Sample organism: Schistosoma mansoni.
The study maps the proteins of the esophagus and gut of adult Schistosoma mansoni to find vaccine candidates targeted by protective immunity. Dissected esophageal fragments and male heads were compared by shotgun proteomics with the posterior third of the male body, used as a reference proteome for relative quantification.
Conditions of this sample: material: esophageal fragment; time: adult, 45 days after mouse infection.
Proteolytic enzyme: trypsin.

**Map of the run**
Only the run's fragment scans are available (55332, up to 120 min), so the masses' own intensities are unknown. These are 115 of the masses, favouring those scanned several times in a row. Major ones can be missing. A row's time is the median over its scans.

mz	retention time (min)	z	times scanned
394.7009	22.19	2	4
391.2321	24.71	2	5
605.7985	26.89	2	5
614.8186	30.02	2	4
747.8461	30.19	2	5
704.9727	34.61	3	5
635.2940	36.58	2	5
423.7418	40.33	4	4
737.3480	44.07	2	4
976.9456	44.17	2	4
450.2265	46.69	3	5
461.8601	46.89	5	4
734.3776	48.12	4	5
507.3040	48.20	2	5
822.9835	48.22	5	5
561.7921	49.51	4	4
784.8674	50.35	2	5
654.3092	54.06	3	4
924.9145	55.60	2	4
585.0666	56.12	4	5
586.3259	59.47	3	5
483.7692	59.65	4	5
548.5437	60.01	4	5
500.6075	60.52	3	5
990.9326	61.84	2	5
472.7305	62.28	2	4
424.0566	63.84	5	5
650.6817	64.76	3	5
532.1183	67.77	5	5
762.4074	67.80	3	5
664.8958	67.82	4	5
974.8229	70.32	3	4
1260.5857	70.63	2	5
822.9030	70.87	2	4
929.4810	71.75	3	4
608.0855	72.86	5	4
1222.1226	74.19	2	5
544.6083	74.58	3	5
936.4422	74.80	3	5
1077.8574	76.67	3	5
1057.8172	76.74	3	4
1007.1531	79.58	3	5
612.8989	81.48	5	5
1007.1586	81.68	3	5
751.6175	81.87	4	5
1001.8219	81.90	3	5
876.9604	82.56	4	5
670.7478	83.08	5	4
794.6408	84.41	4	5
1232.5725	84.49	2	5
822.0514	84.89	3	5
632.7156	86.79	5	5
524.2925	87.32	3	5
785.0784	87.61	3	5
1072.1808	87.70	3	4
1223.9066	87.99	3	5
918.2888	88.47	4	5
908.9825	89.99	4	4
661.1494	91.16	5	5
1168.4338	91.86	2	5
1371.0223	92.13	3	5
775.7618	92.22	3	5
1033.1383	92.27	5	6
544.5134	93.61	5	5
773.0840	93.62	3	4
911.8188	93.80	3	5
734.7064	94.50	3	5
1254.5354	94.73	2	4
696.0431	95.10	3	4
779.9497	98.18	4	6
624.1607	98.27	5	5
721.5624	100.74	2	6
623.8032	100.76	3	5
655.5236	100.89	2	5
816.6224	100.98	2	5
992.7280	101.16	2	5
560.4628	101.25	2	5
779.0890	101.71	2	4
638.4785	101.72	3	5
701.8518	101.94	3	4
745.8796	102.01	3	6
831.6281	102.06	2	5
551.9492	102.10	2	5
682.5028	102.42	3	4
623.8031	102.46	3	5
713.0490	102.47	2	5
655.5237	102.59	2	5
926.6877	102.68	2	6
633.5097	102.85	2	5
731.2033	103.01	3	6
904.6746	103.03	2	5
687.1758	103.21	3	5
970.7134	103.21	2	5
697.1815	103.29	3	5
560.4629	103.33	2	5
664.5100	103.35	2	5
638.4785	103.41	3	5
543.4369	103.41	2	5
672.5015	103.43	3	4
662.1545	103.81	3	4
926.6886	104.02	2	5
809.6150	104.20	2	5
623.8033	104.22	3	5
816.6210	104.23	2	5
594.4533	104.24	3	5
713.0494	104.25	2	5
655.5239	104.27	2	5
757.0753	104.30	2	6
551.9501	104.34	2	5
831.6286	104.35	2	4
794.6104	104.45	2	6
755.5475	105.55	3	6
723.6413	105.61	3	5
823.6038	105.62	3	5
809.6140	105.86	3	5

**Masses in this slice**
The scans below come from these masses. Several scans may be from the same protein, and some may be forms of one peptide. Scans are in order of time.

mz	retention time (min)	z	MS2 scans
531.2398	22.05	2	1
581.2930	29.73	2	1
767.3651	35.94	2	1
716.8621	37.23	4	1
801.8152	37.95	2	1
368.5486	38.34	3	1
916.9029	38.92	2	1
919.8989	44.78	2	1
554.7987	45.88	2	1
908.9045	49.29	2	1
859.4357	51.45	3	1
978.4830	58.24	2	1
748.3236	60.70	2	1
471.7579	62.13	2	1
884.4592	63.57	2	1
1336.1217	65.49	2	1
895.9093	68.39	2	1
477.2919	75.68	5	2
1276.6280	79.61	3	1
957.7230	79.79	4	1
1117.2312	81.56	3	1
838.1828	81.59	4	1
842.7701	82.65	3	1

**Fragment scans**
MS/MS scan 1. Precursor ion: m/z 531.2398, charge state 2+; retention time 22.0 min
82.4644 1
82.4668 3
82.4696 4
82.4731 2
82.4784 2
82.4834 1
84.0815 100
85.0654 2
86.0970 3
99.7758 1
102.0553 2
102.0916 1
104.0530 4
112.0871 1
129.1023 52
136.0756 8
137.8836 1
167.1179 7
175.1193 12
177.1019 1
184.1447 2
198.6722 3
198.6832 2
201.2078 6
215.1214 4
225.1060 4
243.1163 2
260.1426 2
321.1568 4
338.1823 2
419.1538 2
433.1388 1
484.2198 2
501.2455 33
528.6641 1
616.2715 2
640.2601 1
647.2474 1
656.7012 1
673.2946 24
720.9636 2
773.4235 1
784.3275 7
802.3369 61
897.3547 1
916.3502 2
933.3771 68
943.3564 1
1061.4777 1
Fragment annotation: 175.1193: y1, 338.1823: y2, 501.2455: y3, 616.2715: y4, 673.2946: y5, 802.3369: y6, 933.3771: y7, 260.1426: b2, 321.1568: y2-NH3, 484.2198: y3-NH3, 784.3275: y6-H2O, 916.3502: y7-NH3, 243.1163: b2-NH3, 1061.4777: precursor, 433.1388: MEGD internal, 84.0815: imm(K-NH3), 102.0553: imm(E), 104.0530: imm(M), 112.0871: imm(R-NH3), 136.0756: imm(Y)
Interpretation: KMEGDYYR - very strong
Protein: 14-3-3 protein, putative (G4LWW0)

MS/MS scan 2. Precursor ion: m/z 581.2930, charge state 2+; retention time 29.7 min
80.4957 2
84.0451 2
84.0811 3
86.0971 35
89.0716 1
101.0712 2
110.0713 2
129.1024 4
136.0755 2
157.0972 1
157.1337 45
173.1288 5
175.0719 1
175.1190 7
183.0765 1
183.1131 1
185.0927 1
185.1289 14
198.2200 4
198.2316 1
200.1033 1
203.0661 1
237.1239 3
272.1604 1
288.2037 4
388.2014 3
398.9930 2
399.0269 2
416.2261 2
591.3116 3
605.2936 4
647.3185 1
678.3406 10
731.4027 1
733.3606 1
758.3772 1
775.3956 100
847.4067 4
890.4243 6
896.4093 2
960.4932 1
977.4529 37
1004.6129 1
Fragment annotation: 175.1190: y1, 288.2037: y2, 591.3116: y5, 678.3406: y6, 775.3956: y7, 388.2014: y7++, 890.4243: y8, 977.4529: y9, 185.1289: b2, 272.1604: b3, 157.1337: a2, 157.0972: PS-CO internal, 175.0719: SS internal, 185.0927: PS internal, 203.0661: SD internal, 84.0451: imm(E-H2O), 86.0971: imm(L/I)
Interpretation: AISDPSSSELR - very strong
Protein: Putative importin-beta 3 (A0A3Q0KE26)

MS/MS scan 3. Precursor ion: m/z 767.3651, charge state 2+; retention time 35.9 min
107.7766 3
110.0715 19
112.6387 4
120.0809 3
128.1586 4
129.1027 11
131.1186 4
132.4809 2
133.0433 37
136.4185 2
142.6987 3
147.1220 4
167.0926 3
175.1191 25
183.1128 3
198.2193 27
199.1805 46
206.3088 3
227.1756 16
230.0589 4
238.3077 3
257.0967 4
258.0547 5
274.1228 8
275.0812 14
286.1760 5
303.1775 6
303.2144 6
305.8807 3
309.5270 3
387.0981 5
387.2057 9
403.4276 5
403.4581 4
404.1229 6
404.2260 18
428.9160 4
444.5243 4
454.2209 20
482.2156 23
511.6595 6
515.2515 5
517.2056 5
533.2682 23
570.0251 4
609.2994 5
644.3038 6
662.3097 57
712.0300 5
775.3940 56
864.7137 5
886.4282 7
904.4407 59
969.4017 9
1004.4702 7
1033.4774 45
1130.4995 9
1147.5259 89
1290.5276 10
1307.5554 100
Fragment annotation: 175.1191: y1, 303.1775: y2, 404.2260: y3, 533.2682: y4, 662.3097: y5, 775.3940: y6, 904.4407: y7, 1033.4774: y8, 1147.5259: y9, 1307.5554: y10, 227.1756: b2, 387.2057: b3, 1130.4995: b9, 644.3038: y5-H2O, 886.4282: y7-H2O, 1290.5276: y10-NH3, 199.1805: a2, 274.1228: LC[+57.0215] internal, 275.0812: C[+57.0215]N internal, 404.1229: C[+57.0215]NE internal, 517.2056: LC[+57.0215]NE internal, 133.0433: imm(C(cam))
Interpretation: ILC[+57.0215]NEELEETQR - very strong
Protein: Putative importin-beta 3 (A0A3Q0KE26)

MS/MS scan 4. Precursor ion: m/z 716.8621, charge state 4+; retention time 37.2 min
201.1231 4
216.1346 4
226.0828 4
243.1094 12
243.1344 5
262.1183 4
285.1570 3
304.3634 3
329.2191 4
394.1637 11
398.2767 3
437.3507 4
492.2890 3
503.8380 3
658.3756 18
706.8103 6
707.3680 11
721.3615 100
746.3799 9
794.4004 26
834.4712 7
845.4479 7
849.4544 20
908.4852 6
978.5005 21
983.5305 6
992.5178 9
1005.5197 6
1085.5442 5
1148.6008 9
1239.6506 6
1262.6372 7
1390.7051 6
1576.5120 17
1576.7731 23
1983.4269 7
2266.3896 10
Fragment annotation: 721.3615: y6, 849.4544: y7, 978.5005: y8, 1148.6008: y10, 1262.6372: y11, 1390.7051: y12, 216.1346: b2, 329.2191: b3, 658.3756: b6, 1085.5442: b11, 201.1231: TV internal, 243.1094: NQ internal, 243.1344: LE internal, 262.1183: FN internal, 285.1570: NGL internal
Interpretation: SKLETVNQAGGFNQQNGLEKPSAYQR - strong
Protein: Putative importin-beta 3 (A0A3Q0KE26)

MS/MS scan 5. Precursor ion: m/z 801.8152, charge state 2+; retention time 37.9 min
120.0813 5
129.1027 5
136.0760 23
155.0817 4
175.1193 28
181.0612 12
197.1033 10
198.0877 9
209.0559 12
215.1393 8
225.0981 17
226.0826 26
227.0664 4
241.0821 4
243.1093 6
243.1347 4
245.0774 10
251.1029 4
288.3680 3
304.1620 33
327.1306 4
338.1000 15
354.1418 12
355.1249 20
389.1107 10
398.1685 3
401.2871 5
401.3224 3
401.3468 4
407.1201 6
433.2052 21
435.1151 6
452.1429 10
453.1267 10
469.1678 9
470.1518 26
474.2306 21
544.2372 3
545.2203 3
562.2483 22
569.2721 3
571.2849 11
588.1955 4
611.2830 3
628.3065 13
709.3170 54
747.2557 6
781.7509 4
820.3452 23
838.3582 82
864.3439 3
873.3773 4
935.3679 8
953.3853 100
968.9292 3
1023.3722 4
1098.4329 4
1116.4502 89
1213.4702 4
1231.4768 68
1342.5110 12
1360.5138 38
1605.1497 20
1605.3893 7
Fragment annotation: 175.1193: y1, 304.1620: y2, 433.2052: y3, 562.2483: y4, 709.3170: y5, 838.3582: y6, 953.3853: y7, 1116.4502: y8, 1231.4768: y9, 1360.5138: y10, 243.1093: b2, 544.2372: y4-H2O, 545.2203: y4-NH3, 820.3452: y6-H2O, 935.3679: y7-H2O, 1098.4329: y8-H2O, 1213.4702: y9-H2O, 1342.5110: y10-H2O, 225.0981: b2-H2O, 226.0826: b2-NH3, 354.1418: b3-H2O, 355.1249: b3-NH3, 469.1678: b4-H2O, 470.1518: b4-NH3, 747.2557: b6-H2O, 1023.3722: b8-H2O, 227.0664: ED-H2O internal, 245.0774: ED internal, 120.0813: imm(F), 136.0760: imm(Y)
Interpretation: QNEDYDEFEEER - very strong
Protein: Putative importin-beta 3 (A0A3Q0KE26)

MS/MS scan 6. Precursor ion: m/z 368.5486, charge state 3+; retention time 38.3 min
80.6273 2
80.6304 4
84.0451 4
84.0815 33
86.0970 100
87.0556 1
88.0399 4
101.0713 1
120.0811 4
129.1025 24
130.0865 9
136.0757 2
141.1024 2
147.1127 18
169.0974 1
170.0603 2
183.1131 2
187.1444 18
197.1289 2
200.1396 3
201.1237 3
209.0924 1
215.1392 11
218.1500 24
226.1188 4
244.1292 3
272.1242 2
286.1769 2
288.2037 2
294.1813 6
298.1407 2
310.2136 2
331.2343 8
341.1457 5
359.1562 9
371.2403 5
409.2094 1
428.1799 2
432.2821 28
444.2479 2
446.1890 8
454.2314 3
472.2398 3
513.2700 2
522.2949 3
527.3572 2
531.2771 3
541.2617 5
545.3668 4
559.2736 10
Fragment annotation: 147.1127: y1, 218.1500: y2, 331.2343: y3, 432.2821: y4, 545.3668: y5, 244.1292: b2, 359.1562: b3, 446.1890: b4, 559.2736: b5, 129.1025: y1-H2O, 130.0865: y1-NH3, 200.1396: y2-H2O, 201.1237: y2-NH3, 527.3572: y5-H2O, 226.1188: b2-H2O, 341.1457: b3-H2O, 428.1799: b4-H2O, 541.2617: b5-H2O, 88.0399: a1, 531.2771: a5, 187.1444: IT-CO internal, 197.1289: IT-H2O internal, 215.1392: IT internal, 286.1769: TLA internal, 444.2479: KDSL internal, 84.0815: imm(K-NH3), 86.0970: imm(L/I)
Interpretation: DKDSLITLAK - very strong
Protein: 14-3-3 protein, putative (G4LWW0)

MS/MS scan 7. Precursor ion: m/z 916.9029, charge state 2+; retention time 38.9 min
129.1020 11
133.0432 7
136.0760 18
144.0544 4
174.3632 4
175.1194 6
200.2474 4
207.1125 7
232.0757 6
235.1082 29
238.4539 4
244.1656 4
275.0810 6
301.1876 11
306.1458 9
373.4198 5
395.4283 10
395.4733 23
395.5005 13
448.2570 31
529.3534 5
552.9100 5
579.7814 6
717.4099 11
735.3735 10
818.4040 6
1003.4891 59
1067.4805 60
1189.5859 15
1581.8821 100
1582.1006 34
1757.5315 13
Fragment annotation: 244.1656: y2, 301.1876: y3, 448.2570: y4, 735.3735: y7, 1067.4805: y10, 235.1082: b2, 306.1458: b3, 129.1020: y1-H2O, 818.4040: y8-CH4SO, 1003.4891: y10-CH4SO, 1189.5859: y12-CH4SO, 207.1125: a2, 133.0432: imm(C(cam)), 136.0760: imm(Y)
Interpretation: YAAC[+57.0215]NSVGQM[+15.9949]ATDFGPK - strong
Protein: Putative importin-beta 3 (A0A3Q0KE26)

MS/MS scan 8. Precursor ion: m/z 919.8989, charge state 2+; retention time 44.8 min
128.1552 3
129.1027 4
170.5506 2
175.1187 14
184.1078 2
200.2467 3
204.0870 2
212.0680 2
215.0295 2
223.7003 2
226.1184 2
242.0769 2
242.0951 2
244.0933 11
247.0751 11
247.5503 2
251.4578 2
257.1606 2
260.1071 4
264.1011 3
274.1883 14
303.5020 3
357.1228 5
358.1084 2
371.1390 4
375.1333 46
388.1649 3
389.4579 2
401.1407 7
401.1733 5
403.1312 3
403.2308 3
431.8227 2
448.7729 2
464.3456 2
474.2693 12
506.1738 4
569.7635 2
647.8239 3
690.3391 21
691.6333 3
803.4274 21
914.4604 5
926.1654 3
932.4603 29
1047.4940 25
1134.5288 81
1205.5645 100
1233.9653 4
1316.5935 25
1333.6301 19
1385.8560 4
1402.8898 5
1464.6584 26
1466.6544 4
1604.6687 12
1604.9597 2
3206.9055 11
Fragment annotation: 175.1187: y1, 274.1883: y2, 403.2308: y3, 474.2693: y4, 690.3391: y6, 803.4274: y7, 932.4603: y8, 1047.4940: y9, 1134.5288: y10, 1205.5645: y11, 1333.6301: y12, 1464.6584: y13, 247.0751: b2, 375.1333: b3, 506.1738: b4, 257.1606: y2-NH3, 914.4604: y8-H2O, 1316.5935: y12-NH3, 357.1228: b3-H2O, 358.1084: b3-NH3, 244.0933: DQ internal, 260.1071: QM internal, 388.1649: QMQ internal
Interpretation: MDQMQASDELSEAEVR - very strong
Protein: Vacuolar protein sorting-associated protein 28 homolog (A0A3Q0KH76)

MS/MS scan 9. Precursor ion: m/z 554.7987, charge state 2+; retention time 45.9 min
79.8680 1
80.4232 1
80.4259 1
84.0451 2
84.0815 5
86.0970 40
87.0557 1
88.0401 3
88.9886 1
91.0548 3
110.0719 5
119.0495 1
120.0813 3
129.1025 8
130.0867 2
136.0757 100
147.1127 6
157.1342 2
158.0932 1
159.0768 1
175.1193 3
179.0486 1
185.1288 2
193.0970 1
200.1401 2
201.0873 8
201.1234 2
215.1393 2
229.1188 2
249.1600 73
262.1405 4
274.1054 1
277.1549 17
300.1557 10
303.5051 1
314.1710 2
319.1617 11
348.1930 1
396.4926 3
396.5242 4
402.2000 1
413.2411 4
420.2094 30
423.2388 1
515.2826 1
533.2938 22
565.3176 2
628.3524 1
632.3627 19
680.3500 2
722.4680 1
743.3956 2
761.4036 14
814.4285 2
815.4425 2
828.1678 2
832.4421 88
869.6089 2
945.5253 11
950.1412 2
Fragment annotation: 147.1127: y1, 262.1405: y2, 319.1617: y3, 420.2094: y4, 533.2938: y5, 632.3627: y6, 761.4036: y7, 832.4421: y8, 945.5253: y9, 277.1549: b2, 348.1930: b3, 129.1025: y1-H2O, 130.0867: y1-NH3, 402.2000: y4-H2O, 515.2826: y5-H2O, 743.3956: y7-H2O, 814.4285: y8-H2O, 249.1600: a2, 157.1342: LA-CO internal, 159.0768: TG internal, 185.1288: LA internal, 201.0873: AE internal, 201.1234: EV-CO internal, 215.1393: LT internal, 229.1188: EV internal, 274.1054: TGD internal, 300.1557: AEV internal, 314.1710: LAE internal, 413.2411: LAEV internal, 84.0451: imm(E-H2O), 84.0815: imm(K-NH3), 86.0970: imm(L/I), 88.0401: imm(D), 136.0757: imm(Y)
Interpretation: YLAEVLTGDK - very strong
Protein: 14-3-3 protein, putative (G4LWW0)

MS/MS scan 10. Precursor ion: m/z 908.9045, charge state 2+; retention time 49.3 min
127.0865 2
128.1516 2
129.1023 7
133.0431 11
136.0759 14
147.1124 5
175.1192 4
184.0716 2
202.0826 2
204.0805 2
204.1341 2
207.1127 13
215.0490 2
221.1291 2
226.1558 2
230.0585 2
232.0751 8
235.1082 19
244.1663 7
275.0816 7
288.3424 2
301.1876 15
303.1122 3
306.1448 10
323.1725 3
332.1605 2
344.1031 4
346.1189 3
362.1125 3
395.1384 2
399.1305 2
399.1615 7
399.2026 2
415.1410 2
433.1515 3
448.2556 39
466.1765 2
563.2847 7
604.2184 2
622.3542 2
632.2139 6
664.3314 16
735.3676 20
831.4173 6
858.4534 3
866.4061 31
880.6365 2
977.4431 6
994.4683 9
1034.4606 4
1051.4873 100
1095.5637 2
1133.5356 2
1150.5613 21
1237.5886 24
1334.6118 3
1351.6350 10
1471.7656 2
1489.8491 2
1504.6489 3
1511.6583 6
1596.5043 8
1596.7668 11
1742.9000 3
Compared with scan 7, this peptide measures about 16.00 Da lighter. Recurring here: that scan's b2, b3, y2, y3, y4 and y7. Shifted by that mass: scan 7's y10 to 1051.4873.
Fragment annotation: 147.1124: y1, 244.1663: y2, 301.1876: y3, 448.2556: y4, 563.2847: y5, 664.3314: y6, 735.3676: y7, 866.4061: y8, 994.4683: y9, 1051.4873: y10, 1150.5613: y11, 1237.5886: y12, 1351.6350: y13, 1511.6583: y14, 235.1082: b2, 306.1448: b3, 466.1765: b4, 129.1023: y1-H2O, 226.1558: y2-H2O, 977.4431: y9-NH3, 1034.4606: y10-NH3, 1133.5356: y11-NH3, 1334.6118: y13-NH3, 207.1127: a2, 184.0716: NS-H2O internal, 202.0826: NS internal, 204.0805: AC[+57.0215]-CO internal, 232.0751: AC[+57.0215] internal, 275.0816: C[+57.0215]N internal, 303.1122: AAC[+57.0215] internal, 344.1031: C[+57.0215]NS-H2O internal, 346.1189: AC[+57.0215]N internal, 362.1125: C[+57.0215]NS internal, 433.1515: AC[+57.0215]NS internal, 133.0431: imm(C(cam)), 136.0759: imm(Y)
Interpretation: YAAC[+57.0215]NSVGQMATDFGPK - very strong
Protein: Putative importin-beta 3 (A0A3Q0KE26)

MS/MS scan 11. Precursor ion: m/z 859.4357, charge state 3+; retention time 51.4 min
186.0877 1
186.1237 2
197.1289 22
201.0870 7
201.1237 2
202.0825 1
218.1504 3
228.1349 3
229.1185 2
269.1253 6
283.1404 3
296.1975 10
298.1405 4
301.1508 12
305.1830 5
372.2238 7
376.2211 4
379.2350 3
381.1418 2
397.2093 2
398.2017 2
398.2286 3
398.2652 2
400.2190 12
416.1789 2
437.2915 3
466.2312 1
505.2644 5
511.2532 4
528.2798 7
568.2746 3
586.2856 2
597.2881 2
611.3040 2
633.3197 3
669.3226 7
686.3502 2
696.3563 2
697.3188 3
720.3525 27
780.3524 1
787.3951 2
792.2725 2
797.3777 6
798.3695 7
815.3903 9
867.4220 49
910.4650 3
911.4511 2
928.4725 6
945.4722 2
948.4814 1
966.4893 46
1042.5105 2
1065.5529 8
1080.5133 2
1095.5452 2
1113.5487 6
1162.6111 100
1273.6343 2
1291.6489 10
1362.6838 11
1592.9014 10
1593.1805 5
Fragment annotation: 218.1504: y2, 305.1830: y3, 376.2211: y4, 505.2644: y5, 633.3197: y6, 720.3525: y7, 867.4220: y8, 966.4893: y9, 1065.5529: y10, 1162.6111: y11, 1291.6489: y12, 1362.6838: y13, 301.1508: b3, 400.2190: b4, 528.2798: b5, 686.3502: b7, 815.3903: b8, 928.4725: b9, 1042.5105: b10, 1113.5487: b11, 201.1237: y2-NH3, 948.4814: y9-H2O, 1273.6343: y12-H2O, 1080.5133: y21-NH3++, 283.1404: b3-H2O, 511.2532: b5-NH3, 568.2746: b6-NH3, 669.3226: b7-NH3, 797.3777: b8-H2O, 798.3695: b8-NH3, 910.4650: b9-H2O, 911.4511: b9-NH3, 1095.5452: b11-H2O, 372.2238: a4, 787.3951: a8, 186.0877: QG internal, 197.1289: PV internal, 201.0870: AE internal, 202.0825: SN internal, 228.1349: VQ internal, 296.1975: PVV internal, 298.1405: AEP internal, 397.2093: AEPV internal, 416.1789: QGTE internal
Interpretation: VSNVQGTEINATAEPVVFSQEASAK - very strong
Protein: Replication protein A subunit (A0A5K4EZI3)

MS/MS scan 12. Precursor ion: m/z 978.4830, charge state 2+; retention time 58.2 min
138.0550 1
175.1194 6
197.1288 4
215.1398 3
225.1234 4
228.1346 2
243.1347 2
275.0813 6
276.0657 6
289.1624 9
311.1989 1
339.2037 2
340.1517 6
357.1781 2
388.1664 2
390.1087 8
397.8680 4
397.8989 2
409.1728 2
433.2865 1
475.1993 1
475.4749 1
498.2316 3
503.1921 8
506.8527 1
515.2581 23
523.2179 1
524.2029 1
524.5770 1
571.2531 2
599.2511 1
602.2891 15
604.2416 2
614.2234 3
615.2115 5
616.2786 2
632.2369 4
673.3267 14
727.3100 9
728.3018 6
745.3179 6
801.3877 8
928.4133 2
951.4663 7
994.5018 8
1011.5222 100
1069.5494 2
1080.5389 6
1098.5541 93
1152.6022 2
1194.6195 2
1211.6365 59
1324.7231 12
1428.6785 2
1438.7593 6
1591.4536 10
Fragment annotation: 175.1194: y1, 289.1624: y2, 515.2581: y4, 602.2891: y5, 673.3267: y6, 801.3877: y7, 1011.5222: y9, 1098.5541: y10, 1211.6365: y11, 1324.7231: y12, 1438.7593: y13, 243.1347: b2, 632.2369: b5, 745.3179: b6, 498.2316: y4-NH3, 994.5018: y9-NH3, 1080.5389: y10-H2O, 1194.6195: y11-NH3, 225.1234: b2-H2O, 340.1517: b3-H2O, 614.2234: b5-H2O, 615.2115: b5-NH3, 727.3100: b6-H2O, 928.4133: b8-NH3, 215.1398: a2, 604.2416: a5, 228.1346: NL internal, 275.0813: C[+57.0215]N internal, 276.0657: DC[+57.0215] internal, 339.2037: PLQ internal, 388.1664: C[+57.0215]NL internal, 390.1087: DC[+57.0215]N internal, 503.1921: IDC[+57.0215]N internal
Interpretation: EIDC[+57.0215]NLLSPLQASPENR - very strong
Protein: Replication protein A subunit (A0A5K4EZI3)

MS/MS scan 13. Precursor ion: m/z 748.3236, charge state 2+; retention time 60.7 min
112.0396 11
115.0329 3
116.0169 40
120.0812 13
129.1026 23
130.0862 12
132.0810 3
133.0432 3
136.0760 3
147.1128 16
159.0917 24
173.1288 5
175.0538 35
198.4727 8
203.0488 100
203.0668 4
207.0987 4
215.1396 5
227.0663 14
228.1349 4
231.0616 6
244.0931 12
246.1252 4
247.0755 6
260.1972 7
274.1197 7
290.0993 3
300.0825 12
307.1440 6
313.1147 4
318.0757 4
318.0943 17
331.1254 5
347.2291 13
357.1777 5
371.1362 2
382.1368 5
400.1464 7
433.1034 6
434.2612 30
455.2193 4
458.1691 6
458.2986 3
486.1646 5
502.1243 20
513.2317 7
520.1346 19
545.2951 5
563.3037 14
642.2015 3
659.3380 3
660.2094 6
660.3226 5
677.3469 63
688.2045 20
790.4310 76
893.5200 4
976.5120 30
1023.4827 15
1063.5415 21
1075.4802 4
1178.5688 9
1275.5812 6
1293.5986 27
Fragment annotation: 147.1128: y1, 260.1972: y2, 347.2291: y3, 434.2612: y4, 563.3037: y5, 677.3469: y6, 790.4310: y7, 976.5120: y8, 1063.5415: y9, 1178.5688: y10, 1293.5986: y11, 203.0488: b1, 318.0757: b2, 433.1034: b3, 520.1346: b4, 129.1026: y1-H2O, 130.0862: y1-NH3, 545.2951: y5-H2O, 659.3380: y6-H2O, 660.3226: y6-NH3, 1275.5812: y11-H2O, 502.1243: b4-H2O, 688.2045: b5-H2O, 175.0538: a1, 203.0668: DS internal, 228.1349: LN internal, 231.0616: DD internal, 244.0931: NE internal, 246.1252: SW-CO internal, 274.1197: SW internal, 300.0825: DDS-H2O internal, 313.1147: NES-H2O internal, 318.0943: DDS internal, 331.1254: NES internal, 357.1777: LNE internal, 133.0432: imm(C(cam)), 159.0917: imm(W)
Interpretation: [+42.0106]-C[+57.0215]DDSWLNESSIK - very strong
Protein: 14-3-3 protein, putative (G4LWW0)

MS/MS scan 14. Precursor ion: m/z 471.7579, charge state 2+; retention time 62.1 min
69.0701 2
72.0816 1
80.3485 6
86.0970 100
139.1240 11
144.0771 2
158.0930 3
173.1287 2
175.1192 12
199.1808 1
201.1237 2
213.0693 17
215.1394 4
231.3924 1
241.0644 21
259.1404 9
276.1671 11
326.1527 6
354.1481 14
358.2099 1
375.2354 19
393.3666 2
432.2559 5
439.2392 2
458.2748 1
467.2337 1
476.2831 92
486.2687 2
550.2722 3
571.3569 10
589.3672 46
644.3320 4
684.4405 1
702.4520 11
Fragment annotation: 175.1192: y1, 375.2354: y3, 476.2831: y4, 215.1394: b2, 158.0930: y1-NH3, 358.2099: y3-NH3, 458.2748: y4-H2O, 173.1287: SL-CO internal, 201.1237: SL internal, 86.0970: imm(L/I)
Interpretation: ITDHTSLR - moderate
Protein: NEK6-subfamily protein kinase (C1M0Q3), if the peptide is right

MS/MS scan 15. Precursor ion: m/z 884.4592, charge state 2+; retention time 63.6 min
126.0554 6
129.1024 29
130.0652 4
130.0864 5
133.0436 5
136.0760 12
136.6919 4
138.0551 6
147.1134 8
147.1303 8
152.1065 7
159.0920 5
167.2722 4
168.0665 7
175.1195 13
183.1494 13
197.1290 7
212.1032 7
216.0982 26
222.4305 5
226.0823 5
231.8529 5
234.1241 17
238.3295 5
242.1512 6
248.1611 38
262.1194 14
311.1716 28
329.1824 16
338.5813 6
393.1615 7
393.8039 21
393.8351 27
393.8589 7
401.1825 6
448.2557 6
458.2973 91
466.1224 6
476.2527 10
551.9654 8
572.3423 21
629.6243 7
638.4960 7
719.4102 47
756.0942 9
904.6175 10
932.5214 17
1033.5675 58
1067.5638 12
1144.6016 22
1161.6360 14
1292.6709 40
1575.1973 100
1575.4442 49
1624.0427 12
Fragment annotation: 147.1134: y1, 248.1611: y2, 458.2973: y4, 572.3423: y5, 719.4102: y6, 932.5214: y8, 1033.5675: y9, 1161.6360: y10, 1292.6709: y11, 329.1824: b3, 476.2527: b4, 129.1024: y1-H2O, 130.0864: y1-NH3, 1144.6016: y10-NH3, 197.1290: b2-H2O, 311.1716: b3-H2O, 448.2557: a4, 212.1032: NP internal, 216.0982: TN internal, 234.1241: NF-CO internal, 262.1194: NF internal, 393.1615: NFM internal
Interpretation: LTNFMQTNVFNPITK - very strong
Protein: DH domain-containing protein (A0A5K4FEK8)

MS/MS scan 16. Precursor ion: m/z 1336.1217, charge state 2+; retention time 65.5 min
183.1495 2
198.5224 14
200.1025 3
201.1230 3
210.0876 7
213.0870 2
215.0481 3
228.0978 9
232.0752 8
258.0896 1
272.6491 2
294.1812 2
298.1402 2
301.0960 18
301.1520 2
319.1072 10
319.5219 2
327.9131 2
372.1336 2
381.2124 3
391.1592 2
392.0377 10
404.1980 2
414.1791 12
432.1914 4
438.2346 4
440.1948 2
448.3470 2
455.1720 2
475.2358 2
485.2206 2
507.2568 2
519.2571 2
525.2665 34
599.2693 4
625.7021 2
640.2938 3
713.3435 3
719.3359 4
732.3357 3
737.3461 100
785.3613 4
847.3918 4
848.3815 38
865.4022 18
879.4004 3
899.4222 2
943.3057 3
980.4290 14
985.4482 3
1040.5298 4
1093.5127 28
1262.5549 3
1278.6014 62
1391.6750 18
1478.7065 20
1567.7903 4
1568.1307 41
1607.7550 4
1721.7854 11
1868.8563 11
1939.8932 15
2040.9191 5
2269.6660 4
Fragment annotation: 294.1812: y2, 381.2124: y3, 438.2346: y4, 525.2665: y5, 640.2938: y6, 737.3461: y7, 865.4022: y8, 980.4290: y9, 1093.5127: y10, 1278.6014: y12, 1391.6750: y13, 1478.7065: y14, 1607.7550: y15, 1721.7854: y16, 1868.8563: y17, 1939.8932: y18, 232.0752: b2, 319.1072: b3, 432.1914: b4, 732.3357: b7, 507.2568: y5-H2O, 719.3359: y7-H2O, 847.3918: y8-H2O, 848.3815: y8-NH3, 301.0960: b3-H2O, 414.1791: b4-H2O, 485.2206: b5-H2O, 785.3613: b8-H2O, 1262.5549: b12-H2O, 404.1980: a4, 200.1025: AQ internal, 201.1230: SI internal, 213.0870: PD internal, 301.1520: AQT internal, 391.1592: FNE internal
Interpretation: AC[+57.0215]SIAQTAFNESIGQLDQPDSGSFK - very strong
Protein: 14-3-3 protein, putative (G4LWW0)

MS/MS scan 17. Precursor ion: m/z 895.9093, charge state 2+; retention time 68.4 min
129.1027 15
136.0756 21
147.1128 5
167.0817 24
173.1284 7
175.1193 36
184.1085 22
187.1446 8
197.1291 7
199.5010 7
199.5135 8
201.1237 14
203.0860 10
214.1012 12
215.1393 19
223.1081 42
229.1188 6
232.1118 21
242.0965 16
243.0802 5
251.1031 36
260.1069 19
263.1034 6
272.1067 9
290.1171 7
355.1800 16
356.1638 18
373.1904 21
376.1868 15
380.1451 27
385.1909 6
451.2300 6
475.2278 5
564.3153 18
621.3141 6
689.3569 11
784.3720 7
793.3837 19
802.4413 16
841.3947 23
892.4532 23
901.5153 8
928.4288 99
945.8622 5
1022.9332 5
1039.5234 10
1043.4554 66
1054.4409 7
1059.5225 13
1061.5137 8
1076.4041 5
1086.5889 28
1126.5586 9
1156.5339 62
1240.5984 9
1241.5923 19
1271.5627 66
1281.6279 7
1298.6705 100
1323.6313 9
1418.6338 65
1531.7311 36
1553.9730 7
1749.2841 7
Fragment annotation: 175.1193: y1, 621.3141: y5, 784.3720: y6, 841.3947: y7, 928.4288: y8, 1043.4554: y9, 1156.5339: y10, 1271.5627: y11, 1418.6338: y12, 1531.7311: y13, 260.1069: b2, 373.1904: b3, 242.0965: b2-H2O, 243.0802: b2-NH3, 355.1800: b3-H2O, 356.1638: b3-NH3, 232.1118: a2, 201.1237: DL-CO internal, 229.1188: DL internal, 263.1034: FD internal, 376.1868: LFD internal, 136.0756: imm(Y)
Interpretation: QMLFDLDSGYNAFNR - very strong
Protein: Vacuolar protein sorting-associated protein 28 homolog (A0A3Q0KH76)

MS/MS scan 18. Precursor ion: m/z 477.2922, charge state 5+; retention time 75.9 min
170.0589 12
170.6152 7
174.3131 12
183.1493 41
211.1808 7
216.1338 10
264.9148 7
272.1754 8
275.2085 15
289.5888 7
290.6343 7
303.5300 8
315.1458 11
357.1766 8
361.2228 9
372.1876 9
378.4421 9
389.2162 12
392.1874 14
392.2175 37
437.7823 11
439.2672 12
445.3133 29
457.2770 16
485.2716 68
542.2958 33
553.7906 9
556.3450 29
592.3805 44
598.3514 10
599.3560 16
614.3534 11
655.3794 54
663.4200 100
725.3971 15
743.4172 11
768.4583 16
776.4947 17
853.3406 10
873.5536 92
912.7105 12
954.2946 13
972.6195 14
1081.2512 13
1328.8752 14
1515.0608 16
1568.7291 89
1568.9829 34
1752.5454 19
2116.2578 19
Fragment annotation: 275.2085: y2, 445.3133: y4, 599.3560: b11++, 768.4583: y7-NH3, 315.1458: b3-H2O
Interpretation: ANFPVQVSLKISSIIRPSGLKK - weak
Protein: non-specific serine/threonine protein kinase (A0A5K4FCC1), if the peptide is right

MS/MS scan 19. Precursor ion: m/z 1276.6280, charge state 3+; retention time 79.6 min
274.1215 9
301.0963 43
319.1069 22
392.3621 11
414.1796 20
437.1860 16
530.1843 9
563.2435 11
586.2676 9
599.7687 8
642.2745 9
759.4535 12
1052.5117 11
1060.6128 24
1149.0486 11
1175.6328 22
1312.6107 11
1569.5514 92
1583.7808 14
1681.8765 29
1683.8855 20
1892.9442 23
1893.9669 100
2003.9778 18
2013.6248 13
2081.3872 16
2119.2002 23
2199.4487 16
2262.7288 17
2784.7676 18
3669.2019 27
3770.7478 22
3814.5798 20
Relative to scan 16, the neutral mass is about 1156.63 Da heavier. Shared peaks include that scan's b3. Shifted by that mass: that scan's y5 to 1681.8765 (y15 here), y7 to 1893.9669 (y17 here).
Fragment annotation: 759.4535: y6, 1060.6128: y9, 1175.6328: y10, 1681.8765: y15, 1893.9669: y17, 319.1069: b3, 301.0963: b3-H2O, 414.1796: b4-H2O
Interpretation: AC[+57.0215]SIAQTAFNESIGQLDQPDSGSFKDSTLVMQLLR - weak
Protein: 14-3-3 protein, putative (G4LWW0), if the peptide is right

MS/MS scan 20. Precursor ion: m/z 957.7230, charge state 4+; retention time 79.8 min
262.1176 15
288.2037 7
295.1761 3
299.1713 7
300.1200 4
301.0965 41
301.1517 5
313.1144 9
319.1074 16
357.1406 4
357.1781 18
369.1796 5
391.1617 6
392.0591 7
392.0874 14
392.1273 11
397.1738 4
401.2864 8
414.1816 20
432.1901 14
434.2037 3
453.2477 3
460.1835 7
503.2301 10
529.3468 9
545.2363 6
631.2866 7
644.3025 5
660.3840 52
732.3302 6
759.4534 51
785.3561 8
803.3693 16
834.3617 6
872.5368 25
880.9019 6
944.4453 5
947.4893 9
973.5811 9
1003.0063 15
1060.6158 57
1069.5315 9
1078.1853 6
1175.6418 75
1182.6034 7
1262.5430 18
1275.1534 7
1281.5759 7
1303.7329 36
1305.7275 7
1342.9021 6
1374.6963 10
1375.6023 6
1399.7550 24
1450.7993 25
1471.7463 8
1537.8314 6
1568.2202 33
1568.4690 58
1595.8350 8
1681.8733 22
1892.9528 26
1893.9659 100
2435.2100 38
Against scan 16, the neutral mass is about 1156.63 Da heavier. The peaks in common include scan 16's b3, b4 and b7. Moved by the same mass: scan 16's y2 to 1450.7993 (y12 here), y3 to 1537.8314 (y13 here), y5 to 1681.8733 (y15 here), y7 to 1893.9659 (y17 here), y12 to 2435.2100 (y22 here).
Fragment annotation: 288.2037: y2, 401.2864: y3, 529.3468: y4, 660.3840: y5, 759.4534: y6, 872.5368: y7, 973.5811: y8, 1060.6158: y9, 1175.6418: y10, 1303.7329: y11, 1450.7993: y12, 1537.8314: y13, 1681.8733: y15, 1893.9659: y17, 947.4893: y17++, 2435.2100: y22, 319.1074: b3, 432.1901: b4, 503.2301: b5, 631.2866: b6, 732.3302: b7, 803.3693: b8, 1003.0063: y18-NH3++, 301.0965: b3-H2O, 414.1816: b4-H2O, 785.3561: b8-H2O, 1262.5430: b12-H2O, 1375.6023: b26-H2O++, 262.1176: FN internal, 299.1713: IGQ internal, 300.1200: PDS internal, 301.1517: AQT internal, 357.1406: PDSG internal, 357.1781: QLD internal, 391.1617: FNE internal, 434.2037: TAFN internal
Interpretation: AC[+57.0215]SIAQTAFNESIGQLDQPDSGSFKDSTLVMQLLR - very strong
Protein: 14-3-3 protein, putative (G4LWW0)

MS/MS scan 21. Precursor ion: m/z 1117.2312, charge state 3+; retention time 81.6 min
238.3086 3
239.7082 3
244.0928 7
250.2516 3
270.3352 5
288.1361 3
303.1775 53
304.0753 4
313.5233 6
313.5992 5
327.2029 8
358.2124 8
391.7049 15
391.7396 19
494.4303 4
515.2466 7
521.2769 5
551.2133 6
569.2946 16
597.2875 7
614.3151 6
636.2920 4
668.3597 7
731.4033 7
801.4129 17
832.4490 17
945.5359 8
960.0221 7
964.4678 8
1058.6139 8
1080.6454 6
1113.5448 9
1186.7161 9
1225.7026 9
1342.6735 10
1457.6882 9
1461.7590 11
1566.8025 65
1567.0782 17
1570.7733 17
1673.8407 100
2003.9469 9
Fragment annotation: 303.1775: y2, 731.4033: y6, 832.4490: y7, 945.5359: y8, 1058.6139: y9, 1186.7161: y10, 1461.7590: y12, 1673.8407: y14, 2003.9469: y17, 614.3151: b6, 597.2875: b6-NH3, 244.0928: EN internal, 327.2029: NLV internal, 358.2124: PIF internal, 521.2769: YPIF internal
Interpretation: VSAENLVYPIFLSQDPDC[+57.0215]DKIITSLIDQR - strong
Protein: Delta-aminolevulinic acid dehydratase (A0A3Q0KFB6)

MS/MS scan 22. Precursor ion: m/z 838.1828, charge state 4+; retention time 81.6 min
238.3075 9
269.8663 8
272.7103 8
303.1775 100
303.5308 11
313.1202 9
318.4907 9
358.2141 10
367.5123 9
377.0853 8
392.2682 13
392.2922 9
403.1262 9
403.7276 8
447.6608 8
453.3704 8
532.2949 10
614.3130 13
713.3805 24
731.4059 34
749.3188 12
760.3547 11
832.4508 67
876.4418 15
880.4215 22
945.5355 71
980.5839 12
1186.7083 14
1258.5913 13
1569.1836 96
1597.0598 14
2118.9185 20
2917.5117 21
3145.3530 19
Same neutral mass as scan 21, at another charge and at about the same time. Shared peaks include that scan's b6, y2, y6, y7, y8 and y10.
Fragment annotation: 303.1775: y2, 731.4059: y6, 832.4508: y7, 945.5355: y8, 1186.7083: y10, 614.3130: b6, 713.3805: b7, 876.4418: b8, 358.2141: PIF internal
Interpretation: VSAENLVYPIFLSQDPDC[+57.0215]DKIITSLIDQR - strong
Protein: Delta-aminolevulinic acid dehydratase (A0A3Q0KFB6)

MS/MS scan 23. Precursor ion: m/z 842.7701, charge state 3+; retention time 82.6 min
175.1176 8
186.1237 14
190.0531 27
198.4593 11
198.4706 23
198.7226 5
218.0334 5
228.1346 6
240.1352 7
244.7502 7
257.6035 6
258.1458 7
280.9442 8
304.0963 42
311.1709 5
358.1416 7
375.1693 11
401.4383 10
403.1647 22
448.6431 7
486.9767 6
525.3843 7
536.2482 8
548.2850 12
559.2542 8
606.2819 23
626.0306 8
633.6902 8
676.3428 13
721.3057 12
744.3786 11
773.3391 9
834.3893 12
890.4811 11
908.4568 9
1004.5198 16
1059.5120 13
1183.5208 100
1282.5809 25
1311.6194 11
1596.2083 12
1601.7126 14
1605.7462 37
Fragment annotation: 548.2850: y4, 676.3428: y5, 890.4811: y7, 1004.5198: y8, 258.1458: b2, 834.3893: b7, 240.1352: b2-H2O, 1059.5120: b9-NH3
Interpretation: EKYDNLAELYAVINTIQC[+57.0215]LQK - strong
Protein: Vacuolar protein sorting-associated protein 28 homolog (A0A3Q0KH76)

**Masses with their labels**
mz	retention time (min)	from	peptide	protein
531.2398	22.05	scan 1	KMEGDYYR	14-3-3 protein, putative (G4LWW0)
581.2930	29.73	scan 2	AISDPSSSELR	Putative importin-beta 3 (A0A3Q0KE26)
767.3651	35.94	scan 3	ILC[+57.0215]NEELEETQR	Putative importin-beta 3 (A0A3Q0KE26)
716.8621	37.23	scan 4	SKLETVNQAGGFNQQNGLEKPSAYQR	Putative importin-beta 3 (A0A3Q0KE26)
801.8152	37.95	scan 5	QNEDYDEFEEER	Putative importin-beta 3 (A0A3Q0KE26)
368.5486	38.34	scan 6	DKDSLITLAK	14-3-3 protein, putative (G4LWW0)
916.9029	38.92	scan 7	YAAC[+57.0215]NSVGQM[+15.9949]ATDFGPK	Putative importin-beta 3 (A0A3Q0KE26)
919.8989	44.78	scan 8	MDQMQASDELSEAEVR	Vacuolar protein sorting-associated protein 28 homolog (A0A3Q0KH76)
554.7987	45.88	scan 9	YLAEVLTGDK	14-3-3 protein, putative (G4LWW0)
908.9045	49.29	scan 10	YAAC[+57.0215]NSVGQMATDFGPK	Putative importin-beta 3 (A0A3Q0KE26)
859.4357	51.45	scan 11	VSNVQGTEINATAEPVVFSQEASAK	Replication protein A subunit (A0A5K4EZI3)
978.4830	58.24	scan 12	EIDC[+57.0215]NLLSPLQASPENR	Replication protein A subunit (A0A5K4EZI3)
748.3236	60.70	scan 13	[+42.0106]-C[+57.0215]DDSWLNESSIK	14-3-3 protein, putative (G4LWW0)
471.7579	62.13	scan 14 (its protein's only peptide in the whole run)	ITDHTSLR (uncertain)	NEK6-subfamily protein kinase (C1M0Q3), if the peptide is right (rests on one peptide)
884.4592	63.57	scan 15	LTNFMQTNVFNPITK	DH domain-containing protein (A0A5K4FEK8)
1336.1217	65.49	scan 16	AC[+57.0215]SIAQTAFNESIGQLDQPDSGSFK	14-3-3 protein, putative (G4LWW0)
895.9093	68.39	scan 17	QMLFDLDSGYNAFNR	Vacuolar protein sorting-associated protein 28 homolog (A0A3Q0KH76)
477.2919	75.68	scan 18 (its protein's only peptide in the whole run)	ANFPVQVSLKISSIIRPSGLKK (uncertain)	non-specific serine/threonine protein kinase (A0A5K4FCC1), if the peptide is right (rests on one peptide)
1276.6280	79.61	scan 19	AC[+57.0215]SIAQTAFNESIGQLDQPDSGSFKDSTLVMQLLR (uncertain)	14-3-3 protein, putative (G4LWW0), if the peptide is right
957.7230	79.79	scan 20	AC[+57.0215]SIAQTAFNESIGQLDQPDSGSFKDSTLVMQLLR	14-3-3 protein, putative (G4LWW0)
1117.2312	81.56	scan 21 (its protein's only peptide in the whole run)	VSAENLVYPIFLSQDPDC[+57.0215]DKIITSLIDQR	Delta-aminolevulinic acid dehydratase (A0A3Q0KFB6) (rests on one peptide)
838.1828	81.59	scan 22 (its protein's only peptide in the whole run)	VSAENLVYPIFLSQDPDC[+57.0215]DKIITSLIDQR	Delta-aminolevulinic acid dehydratase (A0A3Q0KFB6) (rests on one peptide)
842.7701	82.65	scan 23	EKYDNLAELYAVINTIQC[+57.0215]LQK	Vacuolar protein sorting-associated protein 28 homolog (A0A3Q0KH76)

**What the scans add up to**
- Scans 1, 6, 9, 13, 16 and 20: 6 peptides of 14-3-3 protein, putative (G4LWW0). These scans cover residues 2-23, 130-147 and 198-232 of its 246 residues. Scan 19 may belong here too.
- Scans 2, 3, 4, 5, 7 and 10: 5 peptides of Putative importin-beta 3 (A0A3Q0KE26). These scans cover residues 176-186, 263-274, 415-431, 815-826 and 1065-1090 of its 1127 residues.
- Scans 8, 17 and 23: 3 peptides of Vacuolar protein sorting-associated protein 28 homolog (A0A3Q0KH76). These scans cover residues 21-41 and 174-204 of its 210 residues.
- Scans 11 and 12: 2 peptides of Replication protein A subunit (A0A5K4EZI3). These scans cover residues 35-51 and 59-83 of its 109 residues.